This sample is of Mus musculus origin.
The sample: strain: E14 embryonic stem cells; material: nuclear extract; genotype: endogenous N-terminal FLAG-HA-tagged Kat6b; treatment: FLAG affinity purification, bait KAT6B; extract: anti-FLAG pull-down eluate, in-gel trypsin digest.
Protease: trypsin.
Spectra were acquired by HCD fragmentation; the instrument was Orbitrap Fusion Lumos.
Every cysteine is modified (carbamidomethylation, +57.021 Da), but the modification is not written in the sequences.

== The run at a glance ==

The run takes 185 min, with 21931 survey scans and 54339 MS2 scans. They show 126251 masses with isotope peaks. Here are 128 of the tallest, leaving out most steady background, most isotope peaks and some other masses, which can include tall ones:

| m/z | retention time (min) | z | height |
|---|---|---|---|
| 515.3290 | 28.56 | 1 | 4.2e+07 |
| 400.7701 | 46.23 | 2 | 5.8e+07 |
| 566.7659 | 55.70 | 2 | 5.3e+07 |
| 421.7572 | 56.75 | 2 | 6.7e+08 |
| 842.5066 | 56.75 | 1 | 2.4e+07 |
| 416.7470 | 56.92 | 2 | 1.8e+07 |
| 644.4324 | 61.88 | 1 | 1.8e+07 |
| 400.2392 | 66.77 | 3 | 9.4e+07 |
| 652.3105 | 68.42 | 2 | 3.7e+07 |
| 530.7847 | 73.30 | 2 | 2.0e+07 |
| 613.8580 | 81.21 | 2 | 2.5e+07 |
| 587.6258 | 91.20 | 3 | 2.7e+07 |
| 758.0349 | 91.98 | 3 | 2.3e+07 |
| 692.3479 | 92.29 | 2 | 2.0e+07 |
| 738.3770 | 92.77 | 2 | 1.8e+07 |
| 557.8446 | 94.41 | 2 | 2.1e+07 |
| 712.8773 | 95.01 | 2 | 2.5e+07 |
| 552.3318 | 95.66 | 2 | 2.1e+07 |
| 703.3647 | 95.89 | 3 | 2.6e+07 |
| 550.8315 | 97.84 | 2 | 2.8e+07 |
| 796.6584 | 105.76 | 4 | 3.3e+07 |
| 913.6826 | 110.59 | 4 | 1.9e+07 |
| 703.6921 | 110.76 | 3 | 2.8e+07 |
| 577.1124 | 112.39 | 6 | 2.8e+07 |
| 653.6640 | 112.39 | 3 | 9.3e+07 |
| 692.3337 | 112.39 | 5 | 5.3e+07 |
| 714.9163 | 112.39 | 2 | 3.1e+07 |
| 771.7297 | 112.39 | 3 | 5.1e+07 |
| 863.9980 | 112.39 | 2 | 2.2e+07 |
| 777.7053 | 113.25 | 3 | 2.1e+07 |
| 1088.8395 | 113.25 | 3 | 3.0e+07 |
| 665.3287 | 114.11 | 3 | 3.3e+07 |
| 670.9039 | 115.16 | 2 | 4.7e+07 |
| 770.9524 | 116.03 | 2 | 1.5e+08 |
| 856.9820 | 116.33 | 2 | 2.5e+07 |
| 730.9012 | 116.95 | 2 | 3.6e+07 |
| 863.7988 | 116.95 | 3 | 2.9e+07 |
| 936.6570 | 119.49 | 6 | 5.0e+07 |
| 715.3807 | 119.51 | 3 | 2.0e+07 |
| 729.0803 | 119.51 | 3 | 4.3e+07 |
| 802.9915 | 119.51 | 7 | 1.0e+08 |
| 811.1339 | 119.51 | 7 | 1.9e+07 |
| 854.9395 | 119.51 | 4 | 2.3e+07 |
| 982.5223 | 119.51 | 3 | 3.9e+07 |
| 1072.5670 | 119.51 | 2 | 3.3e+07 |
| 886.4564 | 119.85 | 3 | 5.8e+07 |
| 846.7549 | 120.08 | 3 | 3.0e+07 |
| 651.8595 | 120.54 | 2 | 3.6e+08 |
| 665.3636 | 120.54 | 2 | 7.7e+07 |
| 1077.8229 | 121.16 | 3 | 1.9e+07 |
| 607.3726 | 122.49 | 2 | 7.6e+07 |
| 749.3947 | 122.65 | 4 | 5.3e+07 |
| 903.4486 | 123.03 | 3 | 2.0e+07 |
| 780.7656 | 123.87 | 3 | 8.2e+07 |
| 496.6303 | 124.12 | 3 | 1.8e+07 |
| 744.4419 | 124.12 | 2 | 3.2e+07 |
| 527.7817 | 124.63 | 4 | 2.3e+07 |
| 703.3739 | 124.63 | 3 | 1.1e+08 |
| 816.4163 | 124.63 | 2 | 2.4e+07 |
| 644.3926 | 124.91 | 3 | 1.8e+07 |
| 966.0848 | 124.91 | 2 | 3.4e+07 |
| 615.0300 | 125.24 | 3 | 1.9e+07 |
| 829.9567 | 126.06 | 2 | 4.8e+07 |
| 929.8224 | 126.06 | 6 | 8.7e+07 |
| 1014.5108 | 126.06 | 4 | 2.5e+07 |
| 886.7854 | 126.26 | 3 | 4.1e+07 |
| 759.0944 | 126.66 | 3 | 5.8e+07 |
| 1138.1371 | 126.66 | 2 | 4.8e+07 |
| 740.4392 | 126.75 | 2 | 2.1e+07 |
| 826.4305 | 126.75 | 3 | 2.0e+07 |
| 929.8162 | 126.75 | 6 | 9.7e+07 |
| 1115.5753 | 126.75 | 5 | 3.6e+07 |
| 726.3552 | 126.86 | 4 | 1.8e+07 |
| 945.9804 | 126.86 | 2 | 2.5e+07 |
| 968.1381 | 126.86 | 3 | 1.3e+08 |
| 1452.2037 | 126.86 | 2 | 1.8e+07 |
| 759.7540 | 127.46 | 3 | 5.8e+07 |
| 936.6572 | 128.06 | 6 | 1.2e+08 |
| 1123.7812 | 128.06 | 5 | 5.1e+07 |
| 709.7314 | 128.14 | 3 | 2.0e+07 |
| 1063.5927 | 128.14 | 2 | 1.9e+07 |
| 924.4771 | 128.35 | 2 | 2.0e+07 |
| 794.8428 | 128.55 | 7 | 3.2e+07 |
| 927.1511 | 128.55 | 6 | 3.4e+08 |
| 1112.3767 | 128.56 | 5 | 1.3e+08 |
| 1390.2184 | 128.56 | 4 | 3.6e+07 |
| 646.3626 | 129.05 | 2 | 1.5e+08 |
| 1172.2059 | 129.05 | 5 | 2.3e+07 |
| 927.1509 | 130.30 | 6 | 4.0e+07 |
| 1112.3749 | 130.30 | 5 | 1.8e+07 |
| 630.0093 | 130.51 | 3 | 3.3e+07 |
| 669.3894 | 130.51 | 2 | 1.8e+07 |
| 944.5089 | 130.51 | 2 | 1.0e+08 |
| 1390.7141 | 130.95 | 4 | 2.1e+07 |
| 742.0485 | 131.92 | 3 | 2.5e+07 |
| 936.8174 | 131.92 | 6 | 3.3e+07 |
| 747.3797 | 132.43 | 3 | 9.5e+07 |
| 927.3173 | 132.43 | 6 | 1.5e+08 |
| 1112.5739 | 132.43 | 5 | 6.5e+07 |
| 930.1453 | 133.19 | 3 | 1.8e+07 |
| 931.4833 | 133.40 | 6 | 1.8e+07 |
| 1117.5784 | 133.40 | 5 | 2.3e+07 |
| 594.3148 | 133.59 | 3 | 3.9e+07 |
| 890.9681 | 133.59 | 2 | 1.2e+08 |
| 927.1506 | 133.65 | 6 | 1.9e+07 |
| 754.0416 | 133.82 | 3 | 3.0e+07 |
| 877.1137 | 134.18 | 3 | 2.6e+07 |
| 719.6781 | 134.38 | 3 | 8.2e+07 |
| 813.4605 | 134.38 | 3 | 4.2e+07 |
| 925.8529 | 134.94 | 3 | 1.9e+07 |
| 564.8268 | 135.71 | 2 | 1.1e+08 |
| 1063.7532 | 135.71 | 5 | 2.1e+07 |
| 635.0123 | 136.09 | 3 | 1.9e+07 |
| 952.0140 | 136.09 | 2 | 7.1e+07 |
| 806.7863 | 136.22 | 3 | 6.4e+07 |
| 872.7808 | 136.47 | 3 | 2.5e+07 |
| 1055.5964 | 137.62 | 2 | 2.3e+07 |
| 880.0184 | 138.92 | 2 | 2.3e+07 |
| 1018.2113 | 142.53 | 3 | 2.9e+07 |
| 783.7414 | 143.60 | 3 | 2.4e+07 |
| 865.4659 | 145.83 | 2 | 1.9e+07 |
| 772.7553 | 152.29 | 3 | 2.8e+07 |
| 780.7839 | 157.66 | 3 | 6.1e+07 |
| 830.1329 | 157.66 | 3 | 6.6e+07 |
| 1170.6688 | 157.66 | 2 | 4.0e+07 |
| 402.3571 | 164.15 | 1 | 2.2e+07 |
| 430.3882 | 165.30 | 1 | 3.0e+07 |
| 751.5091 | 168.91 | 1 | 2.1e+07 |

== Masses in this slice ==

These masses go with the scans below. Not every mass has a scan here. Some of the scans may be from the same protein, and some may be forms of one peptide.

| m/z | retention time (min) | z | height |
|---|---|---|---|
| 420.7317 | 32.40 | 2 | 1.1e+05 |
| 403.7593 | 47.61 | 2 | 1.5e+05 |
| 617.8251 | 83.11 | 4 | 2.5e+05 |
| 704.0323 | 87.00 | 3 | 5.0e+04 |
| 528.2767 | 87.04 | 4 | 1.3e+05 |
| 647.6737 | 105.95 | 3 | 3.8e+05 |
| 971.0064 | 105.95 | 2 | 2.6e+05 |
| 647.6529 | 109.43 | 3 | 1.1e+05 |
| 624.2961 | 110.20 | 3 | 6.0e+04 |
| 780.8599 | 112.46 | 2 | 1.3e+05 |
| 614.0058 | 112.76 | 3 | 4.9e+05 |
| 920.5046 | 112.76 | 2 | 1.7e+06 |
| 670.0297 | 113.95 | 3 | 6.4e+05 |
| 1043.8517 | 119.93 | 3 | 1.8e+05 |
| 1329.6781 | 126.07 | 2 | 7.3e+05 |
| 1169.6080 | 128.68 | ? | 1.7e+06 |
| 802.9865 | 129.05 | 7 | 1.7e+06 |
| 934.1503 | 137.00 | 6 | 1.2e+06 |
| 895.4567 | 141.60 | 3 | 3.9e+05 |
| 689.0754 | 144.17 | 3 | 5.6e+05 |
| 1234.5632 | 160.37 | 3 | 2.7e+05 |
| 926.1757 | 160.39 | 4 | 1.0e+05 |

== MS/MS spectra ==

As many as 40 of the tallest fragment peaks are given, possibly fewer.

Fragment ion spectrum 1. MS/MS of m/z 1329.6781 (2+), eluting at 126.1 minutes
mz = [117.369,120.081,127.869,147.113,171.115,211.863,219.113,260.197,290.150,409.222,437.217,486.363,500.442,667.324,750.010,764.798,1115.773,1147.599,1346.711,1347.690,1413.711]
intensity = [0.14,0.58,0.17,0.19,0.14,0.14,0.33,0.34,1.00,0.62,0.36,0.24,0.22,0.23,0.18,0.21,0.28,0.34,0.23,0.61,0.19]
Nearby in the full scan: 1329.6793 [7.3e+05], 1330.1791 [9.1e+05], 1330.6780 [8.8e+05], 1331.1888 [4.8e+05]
Rank 1: AFAFVTFADDKVAQSLCGEDLIIK (good)
Ion assignments: 147.113 is y1; 260.197 is y2; 486.363 is y4; 1147.599 is y10; 1346.711 is y12; 219.113 is b2; 290.150 is b3; 437.217 is b4; 409.222 is a4; 171.115 is internal-VA; 120.081 is imm(F)

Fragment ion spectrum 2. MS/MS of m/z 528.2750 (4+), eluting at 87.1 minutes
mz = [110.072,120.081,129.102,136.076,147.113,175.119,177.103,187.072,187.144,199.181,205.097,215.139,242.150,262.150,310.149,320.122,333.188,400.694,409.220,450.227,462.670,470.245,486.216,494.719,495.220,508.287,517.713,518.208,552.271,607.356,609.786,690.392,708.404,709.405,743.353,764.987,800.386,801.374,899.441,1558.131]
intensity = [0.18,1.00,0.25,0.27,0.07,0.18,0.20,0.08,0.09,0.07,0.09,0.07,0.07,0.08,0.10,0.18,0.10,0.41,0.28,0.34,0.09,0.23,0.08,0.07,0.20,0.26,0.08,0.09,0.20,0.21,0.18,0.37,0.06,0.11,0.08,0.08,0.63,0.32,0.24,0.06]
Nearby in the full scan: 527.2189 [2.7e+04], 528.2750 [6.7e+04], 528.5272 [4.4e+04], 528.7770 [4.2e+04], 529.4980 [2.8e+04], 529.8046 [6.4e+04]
Rank 1: ATHVVVTLADGFVGCIHASR (firm)
Ion assignments: 175.119 is y1; 262.150 is y2; 333.188 is y3; 470.245 is y4; 743.353 is y6; 800.386 is y7; 400.694 is y7 2+; 899.441 is y8; 450.227 is y8 2+; 552.271 is y10 2+; 609.786 is y11 2+; 310.149 is b3; 409.220 is b4; 508.287 is b5; 607.356 is b6; 708.404 is b7; 690.392 is b7-H2O; 177.103 is internal-GF-CO; 187.072 is internal-AD; 187.144 is internal-TL-CO; 205.097 is internal-GF; 215.139 is internal-TL; 320.122 is internal-DGF; 110.072 is imm(H); 120.081 is imm(F)

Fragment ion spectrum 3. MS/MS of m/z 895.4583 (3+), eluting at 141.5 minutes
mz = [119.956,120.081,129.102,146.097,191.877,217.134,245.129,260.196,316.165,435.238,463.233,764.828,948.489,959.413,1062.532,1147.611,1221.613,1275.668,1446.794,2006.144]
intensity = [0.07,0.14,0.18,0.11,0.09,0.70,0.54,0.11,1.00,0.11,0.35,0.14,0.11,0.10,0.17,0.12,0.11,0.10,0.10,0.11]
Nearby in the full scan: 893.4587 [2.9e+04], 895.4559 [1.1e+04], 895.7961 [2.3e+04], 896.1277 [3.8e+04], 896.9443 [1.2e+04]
Rank 1: [Delta:H(2)C(2)]-AFAFVTFADDKVAQSLCGEDLIIK (tentative)
Ion assignments: 260.196 is y2; 1147.611 is y10; 1275.668 is y11; 245.129 is b2; 316.165 is b3; 463.233 is b4; 129.102 is y1-H2O; 1221.613 is b11-H2O; 217.134 is a2; 435.238 is a4; 120.081 is imm(F)

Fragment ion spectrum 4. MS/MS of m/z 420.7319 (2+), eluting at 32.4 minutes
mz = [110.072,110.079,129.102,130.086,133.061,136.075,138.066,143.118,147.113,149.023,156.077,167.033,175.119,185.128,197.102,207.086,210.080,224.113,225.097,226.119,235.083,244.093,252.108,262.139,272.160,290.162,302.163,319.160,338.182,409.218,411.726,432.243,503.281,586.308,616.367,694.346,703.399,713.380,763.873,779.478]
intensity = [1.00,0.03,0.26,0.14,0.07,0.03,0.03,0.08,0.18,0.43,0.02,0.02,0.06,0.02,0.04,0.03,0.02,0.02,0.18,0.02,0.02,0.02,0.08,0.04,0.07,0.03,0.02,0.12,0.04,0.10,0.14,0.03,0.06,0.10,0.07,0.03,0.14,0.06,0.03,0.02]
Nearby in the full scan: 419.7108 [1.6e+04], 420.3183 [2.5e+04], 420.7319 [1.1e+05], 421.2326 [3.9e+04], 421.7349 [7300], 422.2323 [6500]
Rank 1: HSLAIGDK (firm)
Ion assignments: 147.113 is y1; 262.139 is y2; 319.160 is y3; 432.243 is y4; 503.281 is y5; 616.367 is y6; 703.399 is y7; 225.097 is b2; 338.182 is b3; 409.218 is b4; 290.162 is b6 2+; 694.346 is b7; 129.102 is y1-H2O; 130.086 is y1-NH3; 207.086 is b2-H2O; 197.102 is a2; 411.726 is parent-H2O 2+; 185.128 is internal-LA; 272.160 is internal-SLA; 110.072 is imm(H)

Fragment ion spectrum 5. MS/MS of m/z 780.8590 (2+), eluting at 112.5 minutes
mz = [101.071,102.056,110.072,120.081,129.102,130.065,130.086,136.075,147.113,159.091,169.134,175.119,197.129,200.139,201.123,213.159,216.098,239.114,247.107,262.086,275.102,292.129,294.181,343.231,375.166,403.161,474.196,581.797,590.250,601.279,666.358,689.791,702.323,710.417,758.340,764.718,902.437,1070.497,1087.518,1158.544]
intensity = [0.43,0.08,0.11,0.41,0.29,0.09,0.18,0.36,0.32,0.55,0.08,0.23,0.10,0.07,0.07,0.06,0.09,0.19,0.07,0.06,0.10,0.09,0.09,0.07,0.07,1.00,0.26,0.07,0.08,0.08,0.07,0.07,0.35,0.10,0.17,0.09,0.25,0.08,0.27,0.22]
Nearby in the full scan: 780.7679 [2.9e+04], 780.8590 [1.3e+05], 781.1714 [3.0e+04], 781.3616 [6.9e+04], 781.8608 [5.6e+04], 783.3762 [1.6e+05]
Rank 1: [Gln->pyro-Glu]-QYQAGQTVTCFFK (firm)
Ion assignments: 147.113 is y1; 294.181 is y2; 601.279 is y4; 702.323 is y5; 902.437 is y7; 1087.518 is y9; 1158.544 is y10; 275.102 is b2; 403.161 is b3; 474.196 is b4; 129.102 is y1-H2O; 130.086 is y1-NH3; 1070.497 is y9-NH3; 247.107 is a2; 375.166 is a3; 201.123 is internal-TV; 262.086 is internal-TC; 292.129 is internal-YQ; 101.071 is imm(Q); 120.081 is imm(F); 136.075 is imm(Y)

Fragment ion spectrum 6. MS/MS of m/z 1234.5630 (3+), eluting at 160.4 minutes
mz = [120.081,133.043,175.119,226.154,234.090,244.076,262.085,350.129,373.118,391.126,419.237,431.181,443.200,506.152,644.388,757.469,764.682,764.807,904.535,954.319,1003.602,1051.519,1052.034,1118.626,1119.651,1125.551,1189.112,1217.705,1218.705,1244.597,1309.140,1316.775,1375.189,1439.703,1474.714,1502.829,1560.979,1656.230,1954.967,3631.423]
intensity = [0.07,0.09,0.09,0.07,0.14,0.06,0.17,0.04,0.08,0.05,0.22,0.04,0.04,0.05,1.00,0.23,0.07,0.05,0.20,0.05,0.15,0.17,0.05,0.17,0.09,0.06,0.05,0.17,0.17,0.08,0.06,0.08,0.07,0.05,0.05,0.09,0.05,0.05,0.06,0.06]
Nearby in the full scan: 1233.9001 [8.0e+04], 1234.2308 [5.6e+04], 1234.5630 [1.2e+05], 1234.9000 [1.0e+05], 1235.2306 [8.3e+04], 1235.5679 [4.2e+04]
Rank 1: CTEDM[Oxidation]TAEELQQFFCQ[Deamidated]YGEVVDVFIPKPFR as its M+1 isotope (tentative) or CTEDM[Oxidation]TAEELQQFFCQYGEVVDVFIPKPFR as its M+2 isotope (speculative)
The extra dalton could be deamidation or an isotope peak.
Ion assignments for the first candidate: 175.119 is y1; 419.237 is y3; 644.388 is y5; 757.469 is y6; 904.535 is y7; 1003.602 is y8; 1118.626 is y9; 1217.705 is y10; 1316.775 is y11; 1502.829 is y13; 1954.967 is y16; 1051.519 is y17 2+; 262.085 is b2; 391.126 is b3; 506.152 is b4; 954.319 is b8; 1244.597 is y20-NH3 2+; 244.076 is b2-H2O; 373.118 is b3-H2O; 133.043 is a1; 234.090 is a2; 226.154 is internal-PK; 120.081 is imm(F); 1218.705 is y10 isotope

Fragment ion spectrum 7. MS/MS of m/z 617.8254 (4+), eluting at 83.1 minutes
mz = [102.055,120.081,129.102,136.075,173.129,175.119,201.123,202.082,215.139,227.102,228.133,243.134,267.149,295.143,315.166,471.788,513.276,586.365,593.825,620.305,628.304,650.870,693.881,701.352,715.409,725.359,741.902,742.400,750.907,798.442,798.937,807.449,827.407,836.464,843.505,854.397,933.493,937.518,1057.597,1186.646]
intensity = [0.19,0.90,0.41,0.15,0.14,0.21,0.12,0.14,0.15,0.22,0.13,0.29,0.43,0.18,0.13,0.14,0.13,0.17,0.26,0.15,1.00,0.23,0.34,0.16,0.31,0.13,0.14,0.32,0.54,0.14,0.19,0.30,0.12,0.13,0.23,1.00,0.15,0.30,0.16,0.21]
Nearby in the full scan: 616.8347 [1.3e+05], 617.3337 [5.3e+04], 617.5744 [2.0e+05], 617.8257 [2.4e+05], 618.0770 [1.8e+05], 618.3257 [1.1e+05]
Rank 1: NRIEDPEINSIEDVKEGQLLR as its M+1 isotope (firm)
Ion assignments: 175.119 is y1; 586.365 is y5; 715.409 is y6; 843.505 is y7; 471.788 is y8 2+; 1057.597 is y9; 1186.646 is y10; 593.825 is y10 2+; 693.881 is y12 2+; 750.907 is y13 2+; 807.449 is y14 2+; 513.276 is b4; 628.304 is b5; 725.359 is b6; 854.397 is b7; 741.902 is y13-H2O 2+; 742.400 is y13-NH3 2+; 798.442 is y14-H2O 2+; 798.937 is y14-NH3 2+; 173.129 is internal-SI-CO; 201.123 is internal-SI; 202.082 is internal-NS; 215.139 is internal-IE-CO; 227.102 is internal-PE; 228.133 is internal-IN; 243.134 is internal-IE; 315.166 is internal-INS; 102.055 is imm(E)

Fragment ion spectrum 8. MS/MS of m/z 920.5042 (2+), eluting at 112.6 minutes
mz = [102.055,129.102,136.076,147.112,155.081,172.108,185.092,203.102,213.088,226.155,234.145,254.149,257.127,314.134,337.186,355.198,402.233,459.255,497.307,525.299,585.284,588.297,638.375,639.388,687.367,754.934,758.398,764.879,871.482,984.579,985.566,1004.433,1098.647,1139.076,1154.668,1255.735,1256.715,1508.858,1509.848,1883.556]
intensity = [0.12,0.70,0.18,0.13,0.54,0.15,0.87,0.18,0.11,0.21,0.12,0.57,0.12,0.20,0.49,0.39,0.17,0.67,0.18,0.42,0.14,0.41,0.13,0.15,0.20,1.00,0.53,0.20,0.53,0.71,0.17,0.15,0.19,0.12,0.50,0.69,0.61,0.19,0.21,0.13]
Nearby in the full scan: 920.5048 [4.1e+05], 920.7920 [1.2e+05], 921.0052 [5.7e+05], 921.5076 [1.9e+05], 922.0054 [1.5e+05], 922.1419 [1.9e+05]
Rank 1: TTEPGVTGLILAVEGPASK (firm)
Ion assignments: 147.112 is y1; 234.145 is y2; 402.233 is y4; 459.255 is y5; 588.297 is y6; 687.367 is y7; 758.398 is y8; 871.482 is y9; 984.579 is y10; 1154.668 is y12; 1255.735 is y13; 1508.858 is y16; 754.934 is y16 2+; 203.102 is b2; 585.284 is b6; 129.102 is y1-H2O; 185.092 is b2-H2O; 314.134 is b3-H2O; 155.081 is internal-PG; 254.149 is internal-PGV; 355.198 is internal-PGVT; 525.299 is internal-PGVTGL; 102.055 is imm(E)

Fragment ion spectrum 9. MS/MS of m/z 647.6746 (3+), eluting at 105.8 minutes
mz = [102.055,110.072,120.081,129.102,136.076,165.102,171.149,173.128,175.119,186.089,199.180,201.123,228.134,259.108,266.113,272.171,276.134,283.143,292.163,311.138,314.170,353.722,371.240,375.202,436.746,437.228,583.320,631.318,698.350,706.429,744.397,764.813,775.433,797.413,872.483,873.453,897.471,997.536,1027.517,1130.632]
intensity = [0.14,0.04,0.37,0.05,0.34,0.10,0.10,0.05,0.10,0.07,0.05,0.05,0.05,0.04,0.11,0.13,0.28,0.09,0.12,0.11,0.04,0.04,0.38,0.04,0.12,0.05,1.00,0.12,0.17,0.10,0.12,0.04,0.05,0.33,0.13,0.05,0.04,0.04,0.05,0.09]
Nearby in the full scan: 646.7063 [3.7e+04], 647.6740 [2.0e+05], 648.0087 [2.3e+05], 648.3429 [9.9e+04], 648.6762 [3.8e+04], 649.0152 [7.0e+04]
Rank 1: FQVGQAIEATVVDPDVPR (firm)
Ion assignments: 175.119 is y1; 272.171 is y2; 371.240 is y3; 583.320 is y5; 292.163 is y5 2+; 698.350 is y6; 797.413 is y7; 997.536 is y9; 897.471 is y17 2+; 276.134 is b2; 375.202 is b3; 631.318 is b6; 744.397 is b7; 873.453 is b8; 259.108 is b2-NH3; 1027.517 is b10-H2O; 173.128 is internal-TV-CO; 201.123 is internal-TV; 228.134 is internal-QV; 314.170 is internal-AIE; 102.055 is imm(E); 120.081 is imm(F)

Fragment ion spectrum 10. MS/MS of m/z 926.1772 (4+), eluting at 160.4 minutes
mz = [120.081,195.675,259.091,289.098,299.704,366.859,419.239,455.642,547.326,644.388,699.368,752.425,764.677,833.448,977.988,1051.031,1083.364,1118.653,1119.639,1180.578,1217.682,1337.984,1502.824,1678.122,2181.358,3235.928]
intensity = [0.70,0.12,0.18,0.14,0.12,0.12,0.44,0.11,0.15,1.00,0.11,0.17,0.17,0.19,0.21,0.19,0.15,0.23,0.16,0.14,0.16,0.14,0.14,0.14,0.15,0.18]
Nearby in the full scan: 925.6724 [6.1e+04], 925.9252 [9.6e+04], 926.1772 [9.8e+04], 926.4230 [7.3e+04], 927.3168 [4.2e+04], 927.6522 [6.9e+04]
Rank 1: CTEDM[Oxidation]TAEELQQFFCQYGEVVDVFIPKPFR as its M+2 isotope (good)
Ion assignments: 419.239 is y3; 547.326 is y4; 644.388 is y5; 1118.653 is y9; 1217.682 is y10; 1502.824 is y13; 833.448 is y14 2+; 1051.031 is y17 2+; 1180.578 is y29 3+; 1083.364 is b9; 259.091 is internal-EE; 289.098 is internal-CQ; 120.081 is imm(F)

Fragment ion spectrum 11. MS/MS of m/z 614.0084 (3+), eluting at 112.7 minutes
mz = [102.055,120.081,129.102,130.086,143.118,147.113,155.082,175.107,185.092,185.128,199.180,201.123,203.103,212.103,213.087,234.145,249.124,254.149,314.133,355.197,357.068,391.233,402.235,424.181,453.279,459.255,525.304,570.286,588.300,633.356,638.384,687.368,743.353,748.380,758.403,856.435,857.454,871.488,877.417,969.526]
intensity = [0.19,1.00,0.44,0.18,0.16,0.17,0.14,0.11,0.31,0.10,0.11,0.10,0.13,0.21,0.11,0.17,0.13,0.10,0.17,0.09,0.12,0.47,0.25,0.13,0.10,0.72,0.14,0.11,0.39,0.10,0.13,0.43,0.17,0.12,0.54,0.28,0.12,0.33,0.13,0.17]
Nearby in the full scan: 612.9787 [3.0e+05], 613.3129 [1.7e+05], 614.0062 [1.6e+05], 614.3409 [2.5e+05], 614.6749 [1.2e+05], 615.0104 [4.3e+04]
Same neutral mass as scan 8, at another charge and at about the same time. Shared peaks include scan 8's y1, y2, y4, y5, y6, y7, y8 and y9.
Rank 1: TTEPGVTGLILAVEGPASK (firm)
Ion assignments: 147.113 is y1; 234.145 is y2; 402.235 is y4; 459.255 is y5; 588.300 is y6; 687.368 is y7; 758.403 is y8; 871.488 is y9; 203.103 is b2; 743.353 is b8; 856.435 is b9; 969.526 is b10; 129.102 is y1-H2O; 130.086 is y1-NH3; 570.286 is y6-H2O; 185.092 is b2-H2O; 314.133 is b3-H2O; 175.107 is a2; 155.082 is internal-PG; 185.128 is internal-LA; 201.123 is internal-VT; 254.149 is internal-PGV; 355.197 is internal-PGVT; 525.304 is internal-PGVTGL; 102.055 is imm(E)

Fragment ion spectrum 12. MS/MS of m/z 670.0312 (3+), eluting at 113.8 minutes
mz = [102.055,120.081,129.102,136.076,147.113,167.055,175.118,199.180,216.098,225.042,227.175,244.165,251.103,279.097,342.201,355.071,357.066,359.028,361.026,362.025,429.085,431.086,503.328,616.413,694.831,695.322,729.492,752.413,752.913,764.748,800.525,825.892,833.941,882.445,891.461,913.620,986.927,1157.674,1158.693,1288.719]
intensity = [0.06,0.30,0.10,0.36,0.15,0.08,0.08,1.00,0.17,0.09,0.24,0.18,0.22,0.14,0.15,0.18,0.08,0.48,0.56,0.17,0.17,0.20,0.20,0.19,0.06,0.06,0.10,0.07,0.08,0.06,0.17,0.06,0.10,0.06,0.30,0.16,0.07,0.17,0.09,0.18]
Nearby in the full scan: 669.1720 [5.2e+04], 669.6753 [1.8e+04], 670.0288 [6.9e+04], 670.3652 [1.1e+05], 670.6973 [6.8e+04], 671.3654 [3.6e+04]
Rank 1: IIDYSQMDELALLSLRK (firm)
Ion assignments: 147.113 is y1; 503.328 is y4; 616.413 is y5; 729.492 is y6; 800.525 is y7; 913.620 is y8; 1157.674 is y10; 1288.719 is y11; 752.413 is y13 2+; 833.941 is y14 2+; 891.461 is y15 2+; 227.175 is b2; 342.201 is b3; 129.102 is y1-H2O; 882.445 is y15-H2O 2+; 199.180 is a2; 216.098 is internal-SQ; 251.103 is internal-YS; 279.097 is internal-DY; 102.055 is imm(E); 136.076 is imm(Y); 752.913 is y13 2+ isotope

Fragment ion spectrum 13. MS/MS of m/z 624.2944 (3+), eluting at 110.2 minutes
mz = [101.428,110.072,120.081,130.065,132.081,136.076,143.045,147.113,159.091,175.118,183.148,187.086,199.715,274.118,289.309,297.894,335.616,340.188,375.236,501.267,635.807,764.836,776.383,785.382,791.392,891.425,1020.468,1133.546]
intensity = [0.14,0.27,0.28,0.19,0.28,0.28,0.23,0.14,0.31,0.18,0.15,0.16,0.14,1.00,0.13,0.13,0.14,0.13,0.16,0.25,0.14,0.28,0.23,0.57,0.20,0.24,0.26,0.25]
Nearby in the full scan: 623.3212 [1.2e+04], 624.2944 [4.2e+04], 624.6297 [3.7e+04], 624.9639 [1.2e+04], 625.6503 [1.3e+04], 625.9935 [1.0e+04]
Rank 1: DWALDHLEDSGAWVTR (good)
Ion assignments: 175.118 is y1; 375.236 is y3; 891.425 is y8; 1020.468 is y9; 1133.546 is y10; 635.807 is y11 2+; 785.382 is y14 2+; 776.383 is y14-H2O 2+; 274.118 is a2; 110.072 is imm(H); 159.091 is imm(W)

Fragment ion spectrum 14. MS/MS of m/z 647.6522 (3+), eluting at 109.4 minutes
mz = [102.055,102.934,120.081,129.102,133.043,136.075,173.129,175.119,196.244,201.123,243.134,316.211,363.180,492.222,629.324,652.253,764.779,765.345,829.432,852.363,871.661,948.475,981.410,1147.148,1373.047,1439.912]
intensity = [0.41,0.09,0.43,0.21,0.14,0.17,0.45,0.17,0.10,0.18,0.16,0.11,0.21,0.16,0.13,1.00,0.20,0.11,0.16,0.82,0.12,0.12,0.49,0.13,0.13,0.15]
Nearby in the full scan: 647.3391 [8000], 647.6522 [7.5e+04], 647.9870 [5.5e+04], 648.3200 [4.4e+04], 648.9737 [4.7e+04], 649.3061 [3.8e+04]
Rank 1: EKFEILSLESLCEGMR (good)
Ion assignments: 175.119 is y1; 363.180 is y3; 492.222 is y4; 652.253 is y5; 852.363 is y7; 981.410 is y8; 629.324 is b5-H2O; 102.055 is a1; 173.129 is internal-LS-CO; 201.123 is internal-LS; 243.134 is internal-EI; 120.081 is imm(F); 133.043 is imm(C(cam))

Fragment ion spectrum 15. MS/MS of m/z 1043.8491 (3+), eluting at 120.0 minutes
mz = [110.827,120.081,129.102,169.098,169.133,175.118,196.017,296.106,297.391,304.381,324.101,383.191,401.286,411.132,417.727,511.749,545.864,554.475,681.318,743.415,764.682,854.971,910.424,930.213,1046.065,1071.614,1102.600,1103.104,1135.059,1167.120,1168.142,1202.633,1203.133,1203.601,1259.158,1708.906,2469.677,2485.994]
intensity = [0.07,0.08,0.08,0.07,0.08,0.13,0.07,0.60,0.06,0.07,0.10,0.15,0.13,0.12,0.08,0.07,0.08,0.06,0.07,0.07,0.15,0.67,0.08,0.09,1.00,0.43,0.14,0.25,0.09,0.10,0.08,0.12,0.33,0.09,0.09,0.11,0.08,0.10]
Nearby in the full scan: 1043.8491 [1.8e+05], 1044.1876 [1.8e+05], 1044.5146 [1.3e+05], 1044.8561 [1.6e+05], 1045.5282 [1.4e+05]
Rank 1: CYSDSLAEIPAVDPNSPNKPPLTFDIIR (good)
Ion assignments: 175.118 is y1; 401.286 is y3; 1071.614 is y9; 1708.906 is y15; 854.971 is y15 2+; 1046.065 is y19 2+; 1102.600 is y20 2+; 1167.120 is y21 2+; 1202.633 is y22 2+; 324.101 is b2; 411.132 is b3; 296.106 is a2; 169.098 is internal-PA; 383.191 is internal-PAVD; 120.081 is imm(F); 1103.104 is y20 2+ isotope; 1203.133 is y22 2+ isotope

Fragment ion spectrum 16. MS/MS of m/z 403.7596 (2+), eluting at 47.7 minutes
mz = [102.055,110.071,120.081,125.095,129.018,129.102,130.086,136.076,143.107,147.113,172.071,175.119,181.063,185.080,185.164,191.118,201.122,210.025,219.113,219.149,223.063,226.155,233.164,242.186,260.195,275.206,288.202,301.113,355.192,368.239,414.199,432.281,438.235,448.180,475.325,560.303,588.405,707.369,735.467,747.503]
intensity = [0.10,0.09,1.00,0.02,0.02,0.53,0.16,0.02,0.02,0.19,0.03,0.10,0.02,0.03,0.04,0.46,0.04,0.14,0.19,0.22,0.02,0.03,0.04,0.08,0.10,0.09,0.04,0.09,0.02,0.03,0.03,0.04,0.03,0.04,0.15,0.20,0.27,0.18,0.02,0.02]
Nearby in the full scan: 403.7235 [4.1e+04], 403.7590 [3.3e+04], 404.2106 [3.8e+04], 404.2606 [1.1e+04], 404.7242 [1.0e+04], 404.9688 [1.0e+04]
Rank 1: AFLSLKK (firm)
Ion assignments: 147.113 is y1; 275.206 is y2; 475.325 is y4; 588.405 is y5; 735.467 is y6; 368.239 is y6 2+; 219.113 is b2; 129.102 is y1-H2O; 130.086 is y1-NH3; 191.118 is a2; 201.122 is internal-LS; 242.186 is internal-LK; 120.081 is imm(F)

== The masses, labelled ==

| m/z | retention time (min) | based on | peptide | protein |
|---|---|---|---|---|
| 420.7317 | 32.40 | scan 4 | HSLAIGDK | Pdcd11 |
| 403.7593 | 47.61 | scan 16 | AFLSLKK | Pdcd11 (or a close relative) |
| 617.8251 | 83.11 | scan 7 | NRIEDPEINSIEDVKEGQLLR as its M+1 isotope | Pdcd11 |
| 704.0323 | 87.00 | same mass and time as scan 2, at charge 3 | ATHVVVTLADGFVGCIHASR | Pdcd11 |
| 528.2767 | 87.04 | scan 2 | ATHVVVTLADGFVGCIHASR | Pdcd11 |
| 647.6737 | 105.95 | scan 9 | FQVGQAIEATVVDPDVPR | Pdcd11 |
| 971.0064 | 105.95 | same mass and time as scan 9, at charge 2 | FQVGQAIEATVVDPDVPR | Pdcd11 |
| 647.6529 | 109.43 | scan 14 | EKFEILSLESLCEGMR | Pdcd11 |
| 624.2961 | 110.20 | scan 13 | DWALDHLEDSGAWVTR | Actr5 |
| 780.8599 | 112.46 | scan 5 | [Gln->pyro-Glu]-QYQAGQTVTCFFK | Pdcd11 |
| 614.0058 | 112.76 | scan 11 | TTEPGVTGLILAVEGPASK | Pdcd11 |
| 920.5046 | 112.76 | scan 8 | TTEPGVTGLILAVEGPASK | Pdcd11 |
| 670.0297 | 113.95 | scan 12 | IIDYSQMDELALLSLRK | Pdcd11 |
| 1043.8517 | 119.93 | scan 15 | CYSDSLAEIPAVDPNSPNKPPLTFDIIR | Pbrm1 |
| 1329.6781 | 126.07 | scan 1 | AFAFVTFADDKVAQSLCGEDLIIK | Tardbp |
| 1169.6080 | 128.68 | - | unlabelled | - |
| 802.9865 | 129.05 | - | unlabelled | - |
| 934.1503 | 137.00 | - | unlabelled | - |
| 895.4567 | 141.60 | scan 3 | [Delta:H(2)C(2)]-AFAFVTFADDKVAQSLCGEDLIIK (only a guess) | Tardbp, if the peptide is right |
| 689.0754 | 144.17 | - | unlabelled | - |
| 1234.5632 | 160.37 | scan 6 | CTEDM[Oxidation]TAEELQQFFCQ[Deamidated]YGEVVDVFIPKPFR as its M+1 isotope (uncertain) | Tardbp |
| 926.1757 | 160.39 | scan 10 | CTEDM[Oxidation]TAEELQQFFCQYGEVVDVFIPKPFR as its M+2 isotope | Tardbp |

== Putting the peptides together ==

- Scans 1, 6 and 10: 2 peptides of TAR DNA-binding protein 43 (Tardbp, Q921F2). These scans cover residues 198-251 of its 414 residues. Scan 3 may belong here too.
- Scans 2, 4, 5, 7, 8, 9, 11, 12, 14 and 16: 9 peptides of Protein RRP5 homolog (Pdcd11, Q6NS46). These scans cover residues 70-85, 213-219, 421-437, 982-1000, 1042-1049, 1059-1078, 1156-1168, 1208-1225 and 1319-1339 of its 1862 residues. 1 of the peptides could also come from a close relative.